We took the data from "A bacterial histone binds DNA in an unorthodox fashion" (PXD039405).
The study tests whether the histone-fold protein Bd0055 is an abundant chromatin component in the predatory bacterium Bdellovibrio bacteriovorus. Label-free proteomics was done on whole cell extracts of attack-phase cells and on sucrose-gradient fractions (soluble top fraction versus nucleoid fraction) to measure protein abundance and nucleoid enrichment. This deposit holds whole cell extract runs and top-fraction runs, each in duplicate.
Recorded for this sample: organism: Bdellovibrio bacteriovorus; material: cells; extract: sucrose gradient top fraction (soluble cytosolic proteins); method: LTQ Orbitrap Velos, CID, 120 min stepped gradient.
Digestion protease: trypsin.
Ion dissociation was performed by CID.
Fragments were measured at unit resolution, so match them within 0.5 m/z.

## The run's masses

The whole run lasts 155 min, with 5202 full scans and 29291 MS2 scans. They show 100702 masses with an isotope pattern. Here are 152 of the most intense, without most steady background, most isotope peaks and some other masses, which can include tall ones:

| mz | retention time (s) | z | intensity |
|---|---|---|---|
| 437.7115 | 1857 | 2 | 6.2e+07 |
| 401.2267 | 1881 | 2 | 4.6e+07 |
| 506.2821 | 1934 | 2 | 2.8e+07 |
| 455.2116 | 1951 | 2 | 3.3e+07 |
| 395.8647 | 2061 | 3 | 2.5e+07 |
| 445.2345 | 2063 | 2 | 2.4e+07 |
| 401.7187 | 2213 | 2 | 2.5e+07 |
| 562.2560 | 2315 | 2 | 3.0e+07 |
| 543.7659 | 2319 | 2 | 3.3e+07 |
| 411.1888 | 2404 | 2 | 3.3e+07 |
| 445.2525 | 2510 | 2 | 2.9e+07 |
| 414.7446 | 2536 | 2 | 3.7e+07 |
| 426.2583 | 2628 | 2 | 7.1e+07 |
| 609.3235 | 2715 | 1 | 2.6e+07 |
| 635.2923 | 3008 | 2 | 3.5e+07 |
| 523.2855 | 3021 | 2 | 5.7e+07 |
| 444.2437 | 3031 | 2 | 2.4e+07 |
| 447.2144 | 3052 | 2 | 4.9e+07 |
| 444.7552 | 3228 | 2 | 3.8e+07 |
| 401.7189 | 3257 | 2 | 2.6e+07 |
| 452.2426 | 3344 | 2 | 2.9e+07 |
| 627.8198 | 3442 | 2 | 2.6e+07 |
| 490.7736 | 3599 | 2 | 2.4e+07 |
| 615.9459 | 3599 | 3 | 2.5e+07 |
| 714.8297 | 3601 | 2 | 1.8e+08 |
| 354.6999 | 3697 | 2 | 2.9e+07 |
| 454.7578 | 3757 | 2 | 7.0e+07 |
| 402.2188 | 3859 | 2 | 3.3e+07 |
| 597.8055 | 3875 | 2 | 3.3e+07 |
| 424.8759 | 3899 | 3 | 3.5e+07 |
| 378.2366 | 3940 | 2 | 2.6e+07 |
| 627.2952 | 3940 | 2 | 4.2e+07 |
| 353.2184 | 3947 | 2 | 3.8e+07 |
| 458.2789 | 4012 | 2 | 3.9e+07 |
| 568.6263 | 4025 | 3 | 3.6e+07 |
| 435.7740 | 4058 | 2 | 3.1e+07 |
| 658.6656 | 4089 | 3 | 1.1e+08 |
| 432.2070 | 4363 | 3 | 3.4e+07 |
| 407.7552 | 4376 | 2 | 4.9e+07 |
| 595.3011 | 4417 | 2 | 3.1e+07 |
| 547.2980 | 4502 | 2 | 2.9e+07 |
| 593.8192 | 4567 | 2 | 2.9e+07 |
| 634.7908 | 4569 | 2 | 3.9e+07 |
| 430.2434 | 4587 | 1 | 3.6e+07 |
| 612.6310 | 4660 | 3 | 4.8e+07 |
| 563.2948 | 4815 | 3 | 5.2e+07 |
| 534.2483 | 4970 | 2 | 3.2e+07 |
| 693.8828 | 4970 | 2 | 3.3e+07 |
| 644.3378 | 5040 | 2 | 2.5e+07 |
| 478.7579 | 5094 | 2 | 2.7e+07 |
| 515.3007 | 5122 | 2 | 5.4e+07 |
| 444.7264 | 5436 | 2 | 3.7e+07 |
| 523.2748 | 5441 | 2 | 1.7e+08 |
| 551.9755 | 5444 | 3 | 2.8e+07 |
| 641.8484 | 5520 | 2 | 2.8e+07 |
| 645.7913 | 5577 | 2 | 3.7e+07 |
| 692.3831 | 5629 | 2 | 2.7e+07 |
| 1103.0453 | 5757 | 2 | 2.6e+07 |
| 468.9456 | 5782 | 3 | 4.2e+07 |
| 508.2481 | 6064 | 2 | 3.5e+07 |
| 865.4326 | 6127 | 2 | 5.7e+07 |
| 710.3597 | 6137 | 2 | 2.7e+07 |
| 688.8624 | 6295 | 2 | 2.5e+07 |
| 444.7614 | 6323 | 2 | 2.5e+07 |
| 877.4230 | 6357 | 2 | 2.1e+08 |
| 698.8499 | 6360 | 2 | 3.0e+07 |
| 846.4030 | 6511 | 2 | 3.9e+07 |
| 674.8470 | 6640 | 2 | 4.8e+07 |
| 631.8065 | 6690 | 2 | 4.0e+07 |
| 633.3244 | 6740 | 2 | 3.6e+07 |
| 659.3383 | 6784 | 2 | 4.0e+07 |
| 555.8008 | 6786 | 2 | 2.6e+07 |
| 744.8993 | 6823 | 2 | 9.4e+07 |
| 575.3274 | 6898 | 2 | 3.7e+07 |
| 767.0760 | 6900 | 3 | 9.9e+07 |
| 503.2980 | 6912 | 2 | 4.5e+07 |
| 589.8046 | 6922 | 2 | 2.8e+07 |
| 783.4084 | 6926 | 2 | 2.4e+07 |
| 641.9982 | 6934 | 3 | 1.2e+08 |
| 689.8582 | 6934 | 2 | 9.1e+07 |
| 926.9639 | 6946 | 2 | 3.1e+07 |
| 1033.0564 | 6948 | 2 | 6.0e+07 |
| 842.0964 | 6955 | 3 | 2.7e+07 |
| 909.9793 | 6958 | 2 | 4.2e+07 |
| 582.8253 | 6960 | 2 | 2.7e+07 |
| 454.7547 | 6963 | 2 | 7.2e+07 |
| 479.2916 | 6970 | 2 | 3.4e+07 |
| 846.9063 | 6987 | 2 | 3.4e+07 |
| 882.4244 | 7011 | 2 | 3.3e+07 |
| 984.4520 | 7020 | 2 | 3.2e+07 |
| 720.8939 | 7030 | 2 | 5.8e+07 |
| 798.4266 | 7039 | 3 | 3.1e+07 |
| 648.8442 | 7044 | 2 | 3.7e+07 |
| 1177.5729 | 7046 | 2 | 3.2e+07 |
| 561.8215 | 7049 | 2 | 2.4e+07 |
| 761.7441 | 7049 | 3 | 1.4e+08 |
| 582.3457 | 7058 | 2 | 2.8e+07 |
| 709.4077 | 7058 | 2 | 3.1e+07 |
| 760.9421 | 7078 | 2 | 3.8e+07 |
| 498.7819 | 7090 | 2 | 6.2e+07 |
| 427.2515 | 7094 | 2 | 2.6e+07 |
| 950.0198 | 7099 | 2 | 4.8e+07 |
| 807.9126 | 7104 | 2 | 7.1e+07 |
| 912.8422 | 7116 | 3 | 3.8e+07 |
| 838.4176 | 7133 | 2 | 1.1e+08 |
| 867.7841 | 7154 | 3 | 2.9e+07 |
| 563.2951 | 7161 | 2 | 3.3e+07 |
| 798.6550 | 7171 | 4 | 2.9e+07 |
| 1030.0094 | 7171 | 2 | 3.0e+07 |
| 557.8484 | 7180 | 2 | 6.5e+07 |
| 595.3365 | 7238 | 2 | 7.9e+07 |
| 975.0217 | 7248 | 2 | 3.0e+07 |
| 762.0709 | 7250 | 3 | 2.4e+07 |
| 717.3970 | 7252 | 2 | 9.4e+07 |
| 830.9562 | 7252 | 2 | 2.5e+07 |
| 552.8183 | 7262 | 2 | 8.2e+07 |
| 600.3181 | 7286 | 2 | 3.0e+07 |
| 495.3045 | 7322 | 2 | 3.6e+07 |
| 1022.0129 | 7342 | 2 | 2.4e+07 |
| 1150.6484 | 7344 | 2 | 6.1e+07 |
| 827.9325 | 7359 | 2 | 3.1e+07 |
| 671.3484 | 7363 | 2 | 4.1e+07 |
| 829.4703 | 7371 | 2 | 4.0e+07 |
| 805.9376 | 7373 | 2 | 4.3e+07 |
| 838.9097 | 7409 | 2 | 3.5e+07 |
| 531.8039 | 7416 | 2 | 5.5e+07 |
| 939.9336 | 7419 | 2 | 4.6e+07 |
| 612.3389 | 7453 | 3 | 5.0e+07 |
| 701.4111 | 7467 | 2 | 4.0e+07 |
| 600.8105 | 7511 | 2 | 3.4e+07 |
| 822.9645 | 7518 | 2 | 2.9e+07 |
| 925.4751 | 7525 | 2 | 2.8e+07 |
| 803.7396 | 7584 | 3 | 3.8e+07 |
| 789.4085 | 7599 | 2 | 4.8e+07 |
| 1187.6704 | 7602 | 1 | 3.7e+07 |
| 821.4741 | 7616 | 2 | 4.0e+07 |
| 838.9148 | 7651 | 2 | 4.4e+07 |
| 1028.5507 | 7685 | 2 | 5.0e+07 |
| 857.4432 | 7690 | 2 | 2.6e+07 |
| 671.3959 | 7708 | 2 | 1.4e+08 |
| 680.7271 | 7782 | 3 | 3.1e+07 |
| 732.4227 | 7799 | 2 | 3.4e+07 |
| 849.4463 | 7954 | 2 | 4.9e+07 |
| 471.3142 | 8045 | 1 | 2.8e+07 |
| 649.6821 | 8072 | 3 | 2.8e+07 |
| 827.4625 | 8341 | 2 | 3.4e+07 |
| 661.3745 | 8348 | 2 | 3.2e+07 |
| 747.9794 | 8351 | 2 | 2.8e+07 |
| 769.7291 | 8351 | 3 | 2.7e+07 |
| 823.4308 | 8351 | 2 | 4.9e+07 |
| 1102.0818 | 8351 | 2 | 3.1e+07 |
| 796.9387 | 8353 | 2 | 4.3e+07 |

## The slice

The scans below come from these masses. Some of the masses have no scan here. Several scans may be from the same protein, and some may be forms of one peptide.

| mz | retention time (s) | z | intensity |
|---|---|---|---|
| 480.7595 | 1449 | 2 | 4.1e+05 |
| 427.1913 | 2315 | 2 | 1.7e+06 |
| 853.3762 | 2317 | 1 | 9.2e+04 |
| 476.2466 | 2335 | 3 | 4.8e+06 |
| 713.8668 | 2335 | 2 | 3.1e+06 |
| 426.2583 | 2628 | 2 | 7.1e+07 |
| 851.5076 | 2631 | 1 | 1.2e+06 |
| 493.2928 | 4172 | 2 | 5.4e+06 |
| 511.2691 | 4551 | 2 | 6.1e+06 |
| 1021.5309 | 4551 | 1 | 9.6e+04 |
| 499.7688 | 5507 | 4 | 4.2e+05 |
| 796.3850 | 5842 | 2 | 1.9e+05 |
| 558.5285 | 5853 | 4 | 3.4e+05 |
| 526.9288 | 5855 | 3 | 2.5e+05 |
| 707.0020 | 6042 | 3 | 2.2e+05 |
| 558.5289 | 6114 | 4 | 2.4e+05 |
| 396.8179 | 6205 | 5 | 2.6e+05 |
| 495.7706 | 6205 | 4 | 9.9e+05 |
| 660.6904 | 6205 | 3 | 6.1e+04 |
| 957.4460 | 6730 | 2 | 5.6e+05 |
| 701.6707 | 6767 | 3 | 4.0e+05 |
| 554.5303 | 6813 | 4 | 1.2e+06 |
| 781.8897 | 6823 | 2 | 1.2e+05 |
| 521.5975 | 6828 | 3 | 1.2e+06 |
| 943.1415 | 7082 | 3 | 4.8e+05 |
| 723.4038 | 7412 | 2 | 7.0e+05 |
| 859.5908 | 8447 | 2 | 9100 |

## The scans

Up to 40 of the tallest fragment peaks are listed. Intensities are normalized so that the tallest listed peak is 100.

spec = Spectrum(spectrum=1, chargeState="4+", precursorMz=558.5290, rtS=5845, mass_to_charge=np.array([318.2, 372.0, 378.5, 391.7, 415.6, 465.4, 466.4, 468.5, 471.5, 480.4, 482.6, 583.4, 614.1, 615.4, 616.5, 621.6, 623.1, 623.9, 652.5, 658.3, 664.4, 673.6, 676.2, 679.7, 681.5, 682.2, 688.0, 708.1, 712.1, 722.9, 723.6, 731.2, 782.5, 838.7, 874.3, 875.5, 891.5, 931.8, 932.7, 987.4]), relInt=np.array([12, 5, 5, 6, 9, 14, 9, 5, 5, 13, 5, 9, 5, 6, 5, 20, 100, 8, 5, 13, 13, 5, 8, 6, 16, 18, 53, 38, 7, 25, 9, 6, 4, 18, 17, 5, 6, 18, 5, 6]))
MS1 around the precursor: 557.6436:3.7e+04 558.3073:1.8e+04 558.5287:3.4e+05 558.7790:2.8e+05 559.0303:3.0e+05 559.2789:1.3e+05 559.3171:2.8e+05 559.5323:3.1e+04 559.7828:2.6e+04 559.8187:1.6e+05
Leading candidate: GIAQDAGGM(ox)GLMIAFTPHDGKK
ID confidence: fairly confident
Source protein: Acetylornithine/succinyldiaminopimelate aminotransferase (argD, Q6MRF9)
Identified fragments:
391.7: y7(2+)
415.6: y11(3+)
465.4: y8(2+)
621.6: y18(3+)
623.1: y11(2+)
664.4: y6-NH3 or y19(3+)
681.5: y6
688.0: y20(3+)
708.1: y13(2+)
782.5: y7
838.7: y16(2+)
874.3: b10
875.5: b10 iso1
931.8: y18(2+)
987.4: b11

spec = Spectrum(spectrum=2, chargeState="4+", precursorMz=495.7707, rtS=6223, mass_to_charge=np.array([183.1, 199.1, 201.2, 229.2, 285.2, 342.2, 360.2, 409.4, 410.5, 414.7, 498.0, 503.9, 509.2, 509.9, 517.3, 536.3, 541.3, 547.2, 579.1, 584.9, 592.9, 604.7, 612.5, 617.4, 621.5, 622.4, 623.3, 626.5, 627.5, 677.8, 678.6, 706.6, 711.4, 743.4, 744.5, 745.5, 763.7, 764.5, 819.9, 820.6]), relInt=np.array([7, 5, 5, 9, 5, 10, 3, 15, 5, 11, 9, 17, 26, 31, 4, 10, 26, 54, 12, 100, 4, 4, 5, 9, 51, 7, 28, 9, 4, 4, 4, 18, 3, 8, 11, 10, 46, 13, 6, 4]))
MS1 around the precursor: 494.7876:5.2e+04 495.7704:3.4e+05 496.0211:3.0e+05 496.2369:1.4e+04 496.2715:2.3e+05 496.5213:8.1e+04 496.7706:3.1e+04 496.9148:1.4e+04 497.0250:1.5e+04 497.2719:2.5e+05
Leading candidate: LDLINGIGIHLMGHSHPR
ID confidence: confident
Source protein: Acetylornithine/succinyldiaminopimelate aminotransferase (argD, Q6MRF9)
Identified fragments:
201.2: a2
229.2: b2
342.2: b3
409.4: y3
410.5: y3 iso1
414.7: y11(3+)
536.3: y9(2+)
547.2: y15(3+)
584.9: y16(3+)
592.9: y10(2+)
612.5: y11-H2O(2+)
621.5: y11(2+)
623.3: y17(3+)
626.5: b6
627.5: b6 iso1
677.8: y12(2+)
706.6: y13(2+)
763.7: y14(2+)
819.9: y15(2+)

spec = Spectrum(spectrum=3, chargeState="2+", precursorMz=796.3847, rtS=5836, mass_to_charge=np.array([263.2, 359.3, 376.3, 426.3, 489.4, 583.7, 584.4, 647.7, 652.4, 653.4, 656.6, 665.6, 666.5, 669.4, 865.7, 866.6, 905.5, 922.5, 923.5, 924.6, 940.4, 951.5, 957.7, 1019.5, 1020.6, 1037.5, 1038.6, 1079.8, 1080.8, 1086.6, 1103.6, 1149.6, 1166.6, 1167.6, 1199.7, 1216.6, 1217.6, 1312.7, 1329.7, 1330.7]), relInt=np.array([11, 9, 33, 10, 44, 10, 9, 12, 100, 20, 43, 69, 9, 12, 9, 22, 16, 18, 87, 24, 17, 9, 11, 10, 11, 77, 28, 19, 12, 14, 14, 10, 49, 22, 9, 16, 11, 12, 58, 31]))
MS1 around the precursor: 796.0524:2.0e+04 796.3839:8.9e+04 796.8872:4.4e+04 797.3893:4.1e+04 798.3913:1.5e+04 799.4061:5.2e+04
Leading candidate: VYYENGTLYINDK
ID confidence: confident
Source protein: Signal peptidase I (lepB, Q6MPK1)
Identified fragments:
263.2: b2
359.3: y3-NH3
376.3: y3
426.3: b3
489.4: y4
652.4: y5
653.4: y5 iso1
656.6: y11-H2O(2+)
665.6: y11(2+)
669.4: b5
866.6: y7
905.5: y8-H2O
922.5: b8-H2O
923.5: y8
924.6: y8 iso1
940.4: b8
1020.6: y9-NH3
1037.5: y9
1038.6: y9 iso1
1086.6: b9-NH3
1103.6: b9
1149.6: y10-NH3
1166.6: y10
1167.6: y10 iso1
1199.7: b10-NH3
1216.6: b10
1217.6: b10 iso1
1312.7: b11-H2O or y11-NH3
1329.7: y11

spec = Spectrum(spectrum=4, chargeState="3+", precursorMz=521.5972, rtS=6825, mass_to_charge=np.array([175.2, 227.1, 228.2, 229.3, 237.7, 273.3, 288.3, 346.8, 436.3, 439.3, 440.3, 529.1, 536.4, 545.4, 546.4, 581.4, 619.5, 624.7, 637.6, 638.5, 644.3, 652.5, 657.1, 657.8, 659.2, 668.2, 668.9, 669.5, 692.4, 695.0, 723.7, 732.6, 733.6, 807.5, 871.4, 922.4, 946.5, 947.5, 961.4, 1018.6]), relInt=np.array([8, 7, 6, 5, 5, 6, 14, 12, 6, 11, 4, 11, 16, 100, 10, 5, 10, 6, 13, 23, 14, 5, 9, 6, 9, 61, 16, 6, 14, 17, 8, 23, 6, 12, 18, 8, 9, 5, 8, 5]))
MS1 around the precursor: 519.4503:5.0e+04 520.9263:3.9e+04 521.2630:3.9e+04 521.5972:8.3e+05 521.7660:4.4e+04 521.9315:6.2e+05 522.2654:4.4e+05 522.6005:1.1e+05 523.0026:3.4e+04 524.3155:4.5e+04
Leading candidate: KVPANMDDFAWLR
ID confidence: confident
Source protein: Signal peptidase I (lepB, Q6MPK1)
Identified fragments:
175.2: y1
228.2: b2
237.7: y3(2+)
273.3: y4(2+)
288.3: y2
346.8: y5(2+)
436.3: b8(2+)
536.4: b10-H2O(2+)
545.4: y4
546.4: y4 iso1
638.5: b11(2+)
668.2: y11(2+)
692.4: y5
695.0: b12(2+)
807.5: y6
871.4: b8
922.4: y7
1018.6: b9

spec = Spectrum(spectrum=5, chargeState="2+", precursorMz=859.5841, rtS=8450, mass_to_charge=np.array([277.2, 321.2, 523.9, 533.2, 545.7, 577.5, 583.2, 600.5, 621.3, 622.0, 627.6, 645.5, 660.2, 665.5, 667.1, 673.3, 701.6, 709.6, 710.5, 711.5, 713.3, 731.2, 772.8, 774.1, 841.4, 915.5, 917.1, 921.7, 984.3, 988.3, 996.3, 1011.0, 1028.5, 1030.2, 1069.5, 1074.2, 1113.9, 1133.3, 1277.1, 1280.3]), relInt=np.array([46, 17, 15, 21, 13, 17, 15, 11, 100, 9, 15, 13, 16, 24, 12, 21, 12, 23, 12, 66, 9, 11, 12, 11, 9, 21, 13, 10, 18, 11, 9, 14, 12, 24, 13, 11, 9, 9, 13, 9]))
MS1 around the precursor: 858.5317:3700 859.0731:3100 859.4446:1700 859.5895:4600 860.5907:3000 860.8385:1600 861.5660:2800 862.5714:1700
Leading candidate: none found

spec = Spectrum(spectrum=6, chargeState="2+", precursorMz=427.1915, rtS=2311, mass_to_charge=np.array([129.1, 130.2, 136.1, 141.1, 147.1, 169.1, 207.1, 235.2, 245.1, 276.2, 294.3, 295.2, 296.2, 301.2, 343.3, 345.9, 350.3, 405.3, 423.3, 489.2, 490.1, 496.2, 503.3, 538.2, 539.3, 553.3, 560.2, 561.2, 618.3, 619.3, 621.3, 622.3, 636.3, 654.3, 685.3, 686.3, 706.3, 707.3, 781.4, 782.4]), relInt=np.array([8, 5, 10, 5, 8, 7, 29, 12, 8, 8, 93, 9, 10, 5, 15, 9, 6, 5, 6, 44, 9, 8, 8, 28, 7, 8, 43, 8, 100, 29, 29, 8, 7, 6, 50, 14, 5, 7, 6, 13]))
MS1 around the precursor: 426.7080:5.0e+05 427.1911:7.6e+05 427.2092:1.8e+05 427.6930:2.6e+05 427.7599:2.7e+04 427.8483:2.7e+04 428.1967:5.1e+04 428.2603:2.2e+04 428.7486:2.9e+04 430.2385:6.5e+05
Leading candidate: APM(ox)DEFK
ID confidence: confident
Source protein: Acetylornithine/succinyldiaminopimelate aminotransferase (argD, Q6MRF9)
Identified fragments:
129.1: y1-H2O
141.1: a2
147.1: y1
169.1: b2
276.2: y2-H2O
294.3: y2
343.3: y5(2+)
405.3: y3-H2O
423.3: y3
538.2: y4
539.3: y4 iso1
560.2: b5
561.2: b5 iso1
685.3: y5
686.3: y5 iso1
707.3: b6
782.4: y6

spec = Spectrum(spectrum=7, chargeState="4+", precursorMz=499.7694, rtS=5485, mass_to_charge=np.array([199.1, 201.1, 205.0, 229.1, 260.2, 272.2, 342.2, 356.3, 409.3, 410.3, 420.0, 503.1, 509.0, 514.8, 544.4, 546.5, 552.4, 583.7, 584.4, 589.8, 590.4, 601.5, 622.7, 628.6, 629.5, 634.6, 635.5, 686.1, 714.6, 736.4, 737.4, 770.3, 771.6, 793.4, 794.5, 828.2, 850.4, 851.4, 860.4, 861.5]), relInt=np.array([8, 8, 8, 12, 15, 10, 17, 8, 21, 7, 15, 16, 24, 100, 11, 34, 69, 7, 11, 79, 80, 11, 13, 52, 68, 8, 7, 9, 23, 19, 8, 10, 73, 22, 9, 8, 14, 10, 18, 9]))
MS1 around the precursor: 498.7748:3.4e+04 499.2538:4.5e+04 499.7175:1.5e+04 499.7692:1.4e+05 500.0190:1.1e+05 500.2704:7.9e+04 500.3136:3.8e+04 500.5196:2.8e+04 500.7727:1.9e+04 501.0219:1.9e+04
Relative to scan 2, the neutral mass is about 15.99 Da heavier. Recurring here: that scan's b2, b3 and y3. Shifted by that mass, divided by the ion's charge: that scan's y9(2+) to 544.4, y11(2+) to 629.5, y12(2+) to 686.1, y13(2+) to 714.6, y14(2+) to 771.6.
Leading candidate: LDLINGIGIHLM(ox)GHSHPR
ID confidence: confident
Source protein: Acetylornithine/succinyldiaminopimelate aminotransferase (argD, Q6MRF9)
Identified fragments:
201.1: a2
229.1: b2
272.2: y2
342.2: b3
409.3: y3
410.3: y3 iso1
514.8: y14(3+) or b10-H2O(2+)
544.4: y9(2+)
552.4: y15(3+) or b5-NH3
590.4: y16(3+)
628.6: y17(3+)
629.5: y11(2+)
686.1: y12(2+)
714.6: y13(2+)
771.6: y14(2+)
828.2: y15(2+)

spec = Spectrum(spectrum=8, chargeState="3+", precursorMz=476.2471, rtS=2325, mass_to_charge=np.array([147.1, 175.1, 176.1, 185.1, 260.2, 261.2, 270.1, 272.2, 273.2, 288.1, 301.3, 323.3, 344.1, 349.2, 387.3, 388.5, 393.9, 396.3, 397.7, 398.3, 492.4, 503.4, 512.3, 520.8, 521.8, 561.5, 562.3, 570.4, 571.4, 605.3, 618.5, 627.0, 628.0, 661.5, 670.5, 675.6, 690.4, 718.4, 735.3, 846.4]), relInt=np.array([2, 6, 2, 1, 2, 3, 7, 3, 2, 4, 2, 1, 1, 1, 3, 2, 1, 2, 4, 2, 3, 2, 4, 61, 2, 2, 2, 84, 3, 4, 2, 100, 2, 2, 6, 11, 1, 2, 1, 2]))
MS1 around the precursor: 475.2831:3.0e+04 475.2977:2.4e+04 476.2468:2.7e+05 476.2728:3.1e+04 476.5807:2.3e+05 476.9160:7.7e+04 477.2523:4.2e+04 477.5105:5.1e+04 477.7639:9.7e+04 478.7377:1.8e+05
Leading candidate: SSLVGHQIQQSDK
ID confidence: confident
Source protein: Acetylornithine/succinyldiaminopimelate aminotransferase (argD, Q6MRF9)
Identified fragments:
175.1: b2
270.1: b3-H2O
288.1: b3
387.3: b4
492.4: y8(2+)
520.8: y9(2+)
570.4: y10(2+)
605.3: y5
627.0: y11(2+)
670.5: y12(2+)
718.4: y6
846.4: y7

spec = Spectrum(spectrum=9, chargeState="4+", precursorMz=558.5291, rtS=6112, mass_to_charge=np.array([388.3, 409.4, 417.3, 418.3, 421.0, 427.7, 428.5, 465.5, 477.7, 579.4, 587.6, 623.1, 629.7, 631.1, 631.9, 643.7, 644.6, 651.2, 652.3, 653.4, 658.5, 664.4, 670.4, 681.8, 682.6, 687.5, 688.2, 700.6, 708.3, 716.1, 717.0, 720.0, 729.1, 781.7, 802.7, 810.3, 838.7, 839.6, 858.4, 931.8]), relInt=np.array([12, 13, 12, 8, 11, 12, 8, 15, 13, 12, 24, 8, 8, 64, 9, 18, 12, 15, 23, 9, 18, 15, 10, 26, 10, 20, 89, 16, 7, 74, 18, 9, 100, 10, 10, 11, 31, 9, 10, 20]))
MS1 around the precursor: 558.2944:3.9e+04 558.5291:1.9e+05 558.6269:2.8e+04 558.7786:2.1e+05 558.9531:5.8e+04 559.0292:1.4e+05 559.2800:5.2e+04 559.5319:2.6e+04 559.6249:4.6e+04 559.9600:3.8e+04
Same precursor as scan 1, but 4 min later. A modification may sit on another residue here, which would move the fragments between the two sites. Shared peaks include that scan's y8(2+), y16(2+) and y18(2+).
Leading candidate: GIAQDAGGMGLM(ox)IAFTPHDGKK
ID confidence: fairly confident
Source protein: Acetylornithine/succinyldiaminopimelate aminotransferase (argD, Q6MRF9)
Identified fragments:
465.5: y8(2+)
631.1: y11(2+)
670.4: b8
687.5: y12(2+)
716.1: y13(2+)
781.7: y14(2+)
810.3: y15(2+)
838.7: y16(2+)
858.4: b10
931.8: y18(2+)

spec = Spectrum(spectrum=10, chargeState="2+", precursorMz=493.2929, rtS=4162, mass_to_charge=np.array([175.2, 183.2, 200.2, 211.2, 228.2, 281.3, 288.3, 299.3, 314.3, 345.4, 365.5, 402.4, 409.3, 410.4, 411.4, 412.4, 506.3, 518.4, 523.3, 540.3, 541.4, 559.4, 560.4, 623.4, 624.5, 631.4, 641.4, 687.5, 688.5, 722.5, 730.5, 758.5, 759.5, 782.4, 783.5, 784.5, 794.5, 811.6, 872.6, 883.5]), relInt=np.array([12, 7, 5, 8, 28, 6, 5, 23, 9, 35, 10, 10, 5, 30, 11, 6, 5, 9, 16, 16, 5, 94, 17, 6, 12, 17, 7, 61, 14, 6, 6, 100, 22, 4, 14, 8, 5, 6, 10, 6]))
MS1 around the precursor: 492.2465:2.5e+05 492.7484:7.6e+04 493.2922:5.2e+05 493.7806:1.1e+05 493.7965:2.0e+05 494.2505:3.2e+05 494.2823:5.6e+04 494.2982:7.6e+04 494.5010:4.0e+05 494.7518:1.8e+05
Leading candidate: LNAQITGIR
ID confidence: confident
Source protein: Acetylornithine/succinyldiaminopimelate aminotransferase (argD, Q6MRF9)
Identified fragments:
175.2: y1
200.2: a2
211.2: b2-NH3
228.2: b2
281.3: b3-H2O
288.3: y2
299.3: b3
345.4: y3
409.3: b4-H2O
523.3: b5-NH3
540.3: b5
559.4: y5
560.4: y5 iso1
623.4: b6-H2O
641.4: b6
687.5: y6
688.5: y6 iso1
758.5: y7
759.5: y7 iso1
794.5: b8-NH3
811.6: b8
872.6: y8

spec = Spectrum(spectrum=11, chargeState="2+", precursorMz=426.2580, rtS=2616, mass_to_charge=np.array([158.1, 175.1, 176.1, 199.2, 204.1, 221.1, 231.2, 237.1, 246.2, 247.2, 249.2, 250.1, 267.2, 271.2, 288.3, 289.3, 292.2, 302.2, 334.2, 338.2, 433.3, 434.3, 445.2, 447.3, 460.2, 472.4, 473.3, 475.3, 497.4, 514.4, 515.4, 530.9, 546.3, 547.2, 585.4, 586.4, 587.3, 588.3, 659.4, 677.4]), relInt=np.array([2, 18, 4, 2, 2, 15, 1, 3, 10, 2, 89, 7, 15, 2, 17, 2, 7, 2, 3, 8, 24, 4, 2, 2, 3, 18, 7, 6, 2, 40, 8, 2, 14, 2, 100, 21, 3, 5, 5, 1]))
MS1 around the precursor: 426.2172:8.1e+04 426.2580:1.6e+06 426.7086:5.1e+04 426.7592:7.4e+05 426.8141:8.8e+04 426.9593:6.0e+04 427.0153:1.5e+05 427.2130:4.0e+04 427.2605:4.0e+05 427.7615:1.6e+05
Leading candidate: EHAILLR
ID confidence: fairly confident
Source protein: Signal peptidase I (lepB, Q6MPK1)
Identified fragments:
158.1: y1-NH3
175.1: y1
249.2: b2-H2O
267.2: b2
271.2: y2-NH3
288.3: y2
338.2: b3
433.3: b4-H2O
434.3: b4-H2O iso1
514.4: y4
515.4: y4 iso1
546.3: b5-H2O
547.2: b5-H2O iso1
585.4: y5
586.4: y5 iso1
659.4: b6-H2O
677.4: b6

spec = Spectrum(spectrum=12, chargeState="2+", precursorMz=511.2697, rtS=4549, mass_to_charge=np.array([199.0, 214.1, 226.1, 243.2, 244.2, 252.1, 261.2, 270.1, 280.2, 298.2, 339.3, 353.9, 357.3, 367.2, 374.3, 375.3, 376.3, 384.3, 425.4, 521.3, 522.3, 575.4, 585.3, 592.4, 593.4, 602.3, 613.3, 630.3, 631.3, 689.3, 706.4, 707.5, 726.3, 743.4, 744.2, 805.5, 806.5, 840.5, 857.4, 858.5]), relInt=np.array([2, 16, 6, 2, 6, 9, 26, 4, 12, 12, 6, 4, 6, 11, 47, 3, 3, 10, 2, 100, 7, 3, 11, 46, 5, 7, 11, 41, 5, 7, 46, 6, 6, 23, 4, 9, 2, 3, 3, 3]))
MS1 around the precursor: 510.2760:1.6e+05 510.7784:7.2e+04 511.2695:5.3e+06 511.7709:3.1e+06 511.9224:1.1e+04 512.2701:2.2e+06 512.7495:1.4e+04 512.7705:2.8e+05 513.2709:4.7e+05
Leading candidate: ESVNAFLNK
ID confidence: confident
Source protein: Acetylornithine/succinyldiaminopimelate aminotransferase (argD, Q6MRF9)
Identified fragments:
199.0: b2-H2O
243.2: y2-H2O
244.2: y2-NH3
261.2: y2
298.2: b3-H2O
353.9: y6(2+)
357.3: y3-NH3
374.3: y3
375.3: y3 iso1
521.3: y4
522.3: y4 iso1
575.4: y5-NH3
592.4: y5
593.4: y5 iso1
630.3: b6-H2O
689.3: y6-NH3
706.4: y6
707.5: y6 iso1
743.4: b7-H2O
744.2: b7-H2O iso1
805.5: y7
806.5: y7 iso1
857.4: b8-H2O
858.5: b8-NH3

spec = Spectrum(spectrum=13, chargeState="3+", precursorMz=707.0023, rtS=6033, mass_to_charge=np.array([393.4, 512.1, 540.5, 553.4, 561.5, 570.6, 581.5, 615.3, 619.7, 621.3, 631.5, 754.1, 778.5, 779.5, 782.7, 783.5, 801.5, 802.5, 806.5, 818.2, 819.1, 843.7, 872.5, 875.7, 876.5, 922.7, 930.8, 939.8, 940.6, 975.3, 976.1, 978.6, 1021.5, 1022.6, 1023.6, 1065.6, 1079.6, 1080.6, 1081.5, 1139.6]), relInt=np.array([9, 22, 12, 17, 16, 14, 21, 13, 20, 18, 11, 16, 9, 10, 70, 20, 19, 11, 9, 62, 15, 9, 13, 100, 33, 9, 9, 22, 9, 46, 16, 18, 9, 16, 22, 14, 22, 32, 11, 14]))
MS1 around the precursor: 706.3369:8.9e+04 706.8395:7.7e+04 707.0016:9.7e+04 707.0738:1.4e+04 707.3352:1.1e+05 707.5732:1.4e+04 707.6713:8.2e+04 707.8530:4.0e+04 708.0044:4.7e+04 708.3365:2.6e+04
Relative to scan 9, this peptide measures about 112.10 Da lighter. Moved by the same mass, divided by the ion's charge: scan 9's y15(2+) to 754.1 (y14(2+) here), y16(2+) to 782.7 (y15(2+) here), y18(2+) to 875.7 (y17(2+) here).
Leading candidate: GIAQDAGGM(ox)GLM(ox)IAFTPHDGK
ID confidence: fairly confident
Source protein: Acetylornithine/succinyldiaminopimelate aminotransferase (argD, Q6MRF9)
Identified fragments:
553.4: y5
754.1: y14(2+)
782.7: y15(2+)
801.5: y7
802.5: y7 iso1
818.2: y16(2+)
872.5: y8
875.7: y17(2+)
939.8: y18(2+)
975.3: y19(2+)

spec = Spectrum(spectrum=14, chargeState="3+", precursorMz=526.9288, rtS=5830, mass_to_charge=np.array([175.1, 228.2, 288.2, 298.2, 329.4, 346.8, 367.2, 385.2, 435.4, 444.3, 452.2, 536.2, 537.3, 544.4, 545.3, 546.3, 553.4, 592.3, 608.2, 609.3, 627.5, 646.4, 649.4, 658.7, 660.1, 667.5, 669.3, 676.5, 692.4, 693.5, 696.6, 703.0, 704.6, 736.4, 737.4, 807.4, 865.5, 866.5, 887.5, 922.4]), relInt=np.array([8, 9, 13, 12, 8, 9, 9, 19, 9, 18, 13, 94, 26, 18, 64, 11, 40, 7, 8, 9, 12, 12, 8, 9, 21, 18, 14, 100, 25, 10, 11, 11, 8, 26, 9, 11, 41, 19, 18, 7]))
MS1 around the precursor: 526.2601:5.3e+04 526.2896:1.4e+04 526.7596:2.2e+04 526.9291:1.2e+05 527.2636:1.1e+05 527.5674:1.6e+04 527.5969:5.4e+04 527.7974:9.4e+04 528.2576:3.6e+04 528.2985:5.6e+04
Against scan 4, this peptide measures about 15.99 Da heavier. The peaks in common include scan 4's b2, y1, y2, y4, y5, y5(2+), y6 and y7. Moved by the same mass, divided by the ion's charge: scan 4's b8 to 887.5, b8(2+) to 444.3, b11(2+) to 646.4, b12(2+) to 703.0, y11(2+) to 676.5.
Leading candidate: KVPANM(ox)DDFAWLR
ID confidence: confident
Source protein: Signal peptidase I (lepB, Q6MPK1)
Identified fragments:
175.1: y1
228.2: b2
288.2: y2
329.4: b6(2+)
346.8: y5(2+)
435.4: b8-H2O(2+)
444.3: b8(2+)
544.4: b10-H2O(2+)
545.3: y4
546.3: y4 iso1
553.4: b10(2+)
592.3: y9(2+)
646.4: b11(2+)
676.5: y11(2+)
692.4: y5
693.5: y5 iso1
703.0: b12(2+)
807.4: y6
887.5: b8
922.4: y7

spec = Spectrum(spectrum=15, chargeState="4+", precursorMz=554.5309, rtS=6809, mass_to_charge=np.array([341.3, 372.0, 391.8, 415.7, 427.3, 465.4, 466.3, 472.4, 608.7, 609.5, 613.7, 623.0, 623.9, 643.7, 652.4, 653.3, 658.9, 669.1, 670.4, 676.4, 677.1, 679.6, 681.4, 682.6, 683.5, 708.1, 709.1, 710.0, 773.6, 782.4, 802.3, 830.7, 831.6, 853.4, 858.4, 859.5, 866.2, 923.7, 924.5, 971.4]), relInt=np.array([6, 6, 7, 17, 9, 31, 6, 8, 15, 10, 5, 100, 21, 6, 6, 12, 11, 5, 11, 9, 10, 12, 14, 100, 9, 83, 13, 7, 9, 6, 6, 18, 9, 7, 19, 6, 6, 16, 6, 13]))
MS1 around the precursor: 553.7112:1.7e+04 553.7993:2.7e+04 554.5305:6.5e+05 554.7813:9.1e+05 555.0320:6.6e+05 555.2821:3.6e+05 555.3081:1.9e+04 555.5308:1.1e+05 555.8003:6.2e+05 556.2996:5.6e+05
Relative to scan 1, the neutral mass is about 15.99 Da lighter. Recurring here: scan 1's y6, y7, y7(2+), y8(2+), y11(2+), y11(3+) and y13(2+). Shifted by that mass, divided by the ion's charge: that scan's b10 to 858.4, b11 to 971.4, y16(2+) to 830.7, y18(2+) to 923.7, y20(3+) to 682.6.
Leading candidate: GIAQDAGGMGLMIAFTPHDGKK
ID confidence: confident
Source protein: Acetylornithine/succinyldiaminopimelate aminotransferase (argD, Q6MRF9)
Identified fragments:
341.3: y6(2+)
391.8: y7(2+)
415.7: y11(3+)
465.4: y8(2+)
472.4: y13(3+)
608.7: b13(2+)
623.0: y11(2+)
652.4: b8-H2O
658.9: y19(3+)
670.4: b8
679.6: y12(2+)
681.4: y6
682.6: y20(3+)
708.1: y13(2+)
773.6: y14(2+)
782.4: y7
802.3: y15(2+)
830.7: y16(2+)
858.4: b10
859.5: b10 iso1
866.2: y17(2+)
923.7: y18(2+)
971.4: b11

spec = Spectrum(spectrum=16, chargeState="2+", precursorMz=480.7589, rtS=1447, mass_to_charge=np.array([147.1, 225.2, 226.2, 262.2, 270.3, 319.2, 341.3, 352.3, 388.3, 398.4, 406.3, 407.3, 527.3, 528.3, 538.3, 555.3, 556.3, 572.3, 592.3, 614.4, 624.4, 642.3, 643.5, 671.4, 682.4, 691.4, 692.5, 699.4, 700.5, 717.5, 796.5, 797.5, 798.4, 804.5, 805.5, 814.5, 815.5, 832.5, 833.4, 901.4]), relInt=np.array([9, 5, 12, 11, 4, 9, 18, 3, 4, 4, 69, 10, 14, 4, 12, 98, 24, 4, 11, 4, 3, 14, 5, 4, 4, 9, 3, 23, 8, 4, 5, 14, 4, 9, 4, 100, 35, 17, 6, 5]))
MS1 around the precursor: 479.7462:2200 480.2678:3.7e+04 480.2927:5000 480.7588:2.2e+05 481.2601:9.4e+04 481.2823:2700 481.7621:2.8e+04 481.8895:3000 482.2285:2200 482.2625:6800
Leading candidate: RIVGESGDK
ID confidence: confident
Source protein: Signal peptidase I (lepB, Q6MPK1)
Identified fragments:
147.1: y1
262.2: y2
270.3: b2
319.2: y3
341.3: a3
352.3: b3-NH3
388.3: y4-H2O
406.3: y4
407.3: y4 iso1
527.3: a5
538.3: b5-NH3
555.3: b5
556.3: b5 iso1
592.3: y6
614.4: a6
624.4: b6-H2O
642.3: b6
643.5: b6 iso1
671.4: a7
682.4: b7-NH3
691.4: y7
692.5: y7 iso1
699.4: b7
700.5: b7 iso1
796.5: b8-H2O
797.5: b8-NH3
798.4: b8-NH3 iso1
804.5: y8
805.5: y8 iso1
814.5: b8
815.5: b8 iso1

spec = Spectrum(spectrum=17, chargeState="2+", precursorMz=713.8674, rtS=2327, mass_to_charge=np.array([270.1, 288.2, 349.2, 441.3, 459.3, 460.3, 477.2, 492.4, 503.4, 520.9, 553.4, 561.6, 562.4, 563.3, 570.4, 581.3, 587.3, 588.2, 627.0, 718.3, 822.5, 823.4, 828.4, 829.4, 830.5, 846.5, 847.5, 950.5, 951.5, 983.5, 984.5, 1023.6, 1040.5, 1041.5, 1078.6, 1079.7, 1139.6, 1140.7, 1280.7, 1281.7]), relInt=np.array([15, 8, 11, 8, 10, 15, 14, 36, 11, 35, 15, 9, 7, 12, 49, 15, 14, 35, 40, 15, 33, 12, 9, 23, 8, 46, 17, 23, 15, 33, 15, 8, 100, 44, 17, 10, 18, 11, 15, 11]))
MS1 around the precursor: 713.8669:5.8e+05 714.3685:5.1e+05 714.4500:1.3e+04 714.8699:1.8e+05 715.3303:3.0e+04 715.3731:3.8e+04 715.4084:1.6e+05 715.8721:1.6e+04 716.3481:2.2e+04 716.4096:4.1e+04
The same neutral mass as scan 8, at another charge and at about the same time. Shared peaks include that scan's b3, y6, y7, y8(2+), y9(2+), y10(2+) and y11(2+).
Leading candidate: SSLVGHQIQQSDK
ID confidence: confident
Source protein: Acetylornithine/succinyldiaminopimelate aminotransferase (argD, Q6MRF9)
Identified fragments:
270.1: b3-H2O
288.2: b3
349.2: y3
459.3: y4-H2O
460.3: y4-NH3
477.2: y4
492.4: y8(2+)
520.9: y9(2+)
553.4: a6
563.3: b6-H2O
570.4: y10(2+)
581.3: b6
587.3: y5-H2O
588.2: y5-NH3
627.0: y11(2+)
718.3: y6
822.5: b8
823.4: b8 iso1
828.4: y7-H2O
829.4: y7-NH3
830.5: y7-NH3 iso1
846.5: y7
847.5: y7 iso1
950.5: b9
951.5: b9 iso1
983.5: y8
984.5: y8 iso1
1023.6: y9-NH3
1040.5: y9
1041.5: y9 iso1
1078.6: b10
1079.7: b10 iso1
1139.6: y10
1140.7: y10 iso1
1280.7: b12
1281.7: b12 iso1

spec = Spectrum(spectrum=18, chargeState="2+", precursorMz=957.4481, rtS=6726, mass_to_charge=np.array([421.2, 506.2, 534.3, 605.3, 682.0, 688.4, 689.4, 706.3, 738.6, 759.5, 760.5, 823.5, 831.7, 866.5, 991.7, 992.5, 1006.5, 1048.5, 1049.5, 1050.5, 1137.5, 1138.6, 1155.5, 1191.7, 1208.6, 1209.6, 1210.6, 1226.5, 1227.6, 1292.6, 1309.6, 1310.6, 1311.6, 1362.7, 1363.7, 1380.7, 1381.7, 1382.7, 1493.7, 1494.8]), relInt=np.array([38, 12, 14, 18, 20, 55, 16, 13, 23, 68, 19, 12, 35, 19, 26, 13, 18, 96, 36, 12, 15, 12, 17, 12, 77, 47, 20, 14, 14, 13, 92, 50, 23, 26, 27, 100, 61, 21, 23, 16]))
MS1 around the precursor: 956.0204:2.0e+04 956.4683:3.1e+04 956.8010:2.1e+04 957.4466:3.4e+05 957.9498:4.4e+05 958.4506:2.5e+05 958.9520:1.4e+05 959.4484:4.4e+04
Leading candidate: YAWIATC(cam)GTMANENALK
ID confidence: confident
Source protein: Acetylornithine/succinyldiaminopimelate aminotransferase (argD, Q6MRF9)
Identified fragments:
421.2: b3
506.2: a4
534.3: b4
605.3: b5
682.0: y13-H2O(2+)
688.4: y6
689.4: y6 iso1
706.3: b6
738.6: y14-H2O(2+)
759.5: y7
760.5: y7 iso1
866.5: b7
991.7: y9
992.5: y9 iso1
1006.5: b9-H2O
1048.5: y10
1049.5: y10 iso1
1137.5: b10-H2O
1138.6: b10-H2O iso1
1155.5: b10
1208.6: y11
1209.6: y11 iso1
1226.5: b11
1292.6: y12-NH3
1309.6: y12
1310.6: y12 iso1
1362.7: y13-H2O
1363.7: y13-NH3
1380.7: y13
1381.7: y13 iso1
1493.7: y14
1494.8: y14 iso1

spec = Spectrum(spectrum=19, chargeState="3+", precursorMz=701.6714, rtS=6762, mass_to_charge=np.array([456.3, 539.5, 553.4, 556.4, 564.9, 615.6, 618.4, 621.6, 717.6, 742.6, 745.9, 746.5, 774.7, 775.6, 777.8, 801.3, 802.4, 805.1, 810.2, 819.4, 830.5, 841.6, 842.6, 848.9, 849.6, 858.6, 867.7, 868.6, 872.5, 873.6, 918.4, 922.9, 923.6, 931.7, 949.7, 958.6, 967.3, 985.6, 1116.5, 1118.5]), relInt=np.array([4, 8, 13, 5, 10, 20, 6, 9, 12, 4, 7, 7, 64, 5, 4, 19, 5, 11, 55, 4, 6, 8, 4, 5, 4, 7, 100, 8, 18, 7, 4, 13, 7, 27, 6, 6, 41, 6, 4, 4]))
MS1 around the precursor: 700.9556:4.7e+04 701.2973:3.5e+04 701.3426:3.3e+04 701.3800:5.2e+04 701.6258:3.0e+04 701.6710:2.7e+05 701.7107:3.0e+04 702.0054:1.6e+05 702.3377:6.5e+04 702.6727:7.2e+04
Relative to scan 13, the neutral mass is about 15.99 Da lighter. The peaks in common include scan 13's y5, y7 and y8. Moved by the same mass, divided by the ion's charge: that scan's y14(2+) to 745.9, y15(2+) to 774.7, y16(2+) to 810.2, y17(2+) to 867.7, y18(2+) to 931.7.
Leading candidate: GIAQDAGGM(ox)GLMIAFTPHDGK
ID confidence: fairly confident
Other candidates: GIAQDAGGMGLM(ox)IAFTPHDGK (doubtful)
The fragments leave the site open.
Source protein: Acetylornithine/succinyldiaminopimelate aminotransferase (argD, Q6MRF9)
Identified fragments, taking the likeliest candidate:
456.3: y4
553.4: y5
556.4: b6
615.6: y11(2+)
621.6: y18(3+)
717.6: y13(2+)
745.9: y14(2+)
774.7: y15(2+)
801.3: y7
802.4: y7 iso1
810.2: y16(2+)
867.7: y17(2+)
872.5: y8
873.6: y8 iso1
922.9: y18-H2O(2+) or y18-NH3(2+)
931.7: y18(2+)
967.3: y19(2+)
985.6: y9
1116.5: y10
1118.5: b12

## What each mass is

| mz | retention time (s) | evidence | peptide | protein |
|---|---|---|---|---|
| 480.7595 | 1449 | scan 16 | RIVGESGDK | lepB |
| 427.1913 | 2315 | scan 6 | APM(ox)DEFK | argD |
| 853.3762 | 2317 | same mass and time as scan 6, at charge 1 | APM(ox)DEFK | argD |
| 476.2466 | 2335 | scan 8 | SSLVGHQIQQSDK | argD |
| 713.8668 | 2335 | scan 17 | SSLVGHQIQQSDK | argD |
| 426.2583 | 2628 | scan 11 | EHAILLR | lepB |
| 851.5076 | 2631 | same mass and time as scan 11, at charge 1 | EHAILLR | lepB |
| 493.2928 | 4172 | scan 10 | LNAQITGIR | argD |
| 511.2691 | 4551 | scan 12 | ESVNAFLNK | argD |
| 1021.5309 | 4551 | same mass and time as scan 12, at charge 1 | ESVNAFLNK | argD |
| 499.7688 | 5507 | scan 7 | LDLINGIGIHLM(ox)GHSHPR | argD |
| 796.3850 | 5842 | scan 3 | VYYENGTLYINDK | lepB |
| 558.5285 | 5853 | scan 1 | GIAQDAGGM(ox)GLMIAFTPHDGKK | argD |
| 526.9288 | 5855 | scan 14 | KVPANM(ox)DDFAWLR | lepB |
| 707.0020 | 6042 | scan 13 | GIAQDAGGM(ox)GLM(ox)IAFTPHDGK | argD |
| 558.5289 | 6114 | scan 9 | GIAQDAGGMGLM(ox)IAFTPHDGKK | argD |
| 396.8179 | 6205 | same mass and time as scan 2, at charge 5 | LDLINGIGIHLMGHSHPR | argD |
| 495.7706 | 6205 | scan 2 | LDLINGIGIHLMGHSHPR | argD |
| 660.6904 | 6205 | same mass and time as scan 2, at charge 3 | LDLINGIGIHLMGHSHPR | argD |
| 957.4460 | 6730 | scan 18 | YAWIATC(cam)GTMANENALK | argD |
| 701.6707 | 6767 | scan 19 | GIAQDAGGM(ox)GLMIAFTPHDGK (site uncertain) | argD |
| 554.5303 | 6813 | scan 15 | GIAQDAGGMGLMIAFTPHDGKK | argD |
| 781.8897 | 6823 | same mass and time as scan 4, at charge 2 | KVPANMDDFAWLR | lepB |
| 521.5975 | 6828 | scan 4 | KVPANMDDFAWLR | lepB |
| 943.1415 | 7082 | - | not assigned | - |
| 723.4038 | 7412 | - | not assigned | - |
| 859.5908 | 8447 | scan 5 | not assigned | - |

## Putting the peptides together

- Scans 1, 2, 6, 7, 8, 9, 10, 12, 13, 15, 17, 18 and 19: 8 peptides of Acetylornithine/succinyldiaminopimelate aminotransferase (argD, Q6MRF9). These scans cover residues 2-14, 29-44, 86-103, 147-163 and 382-412 of its 458 residues.
- Scans 3, 4, 11, 14 and 16: 4 peptides of Signal peptidase I (lepB, Q6MPK1). These scans cover residues 104-125, 130-142 and 177-183 of its 262 residues.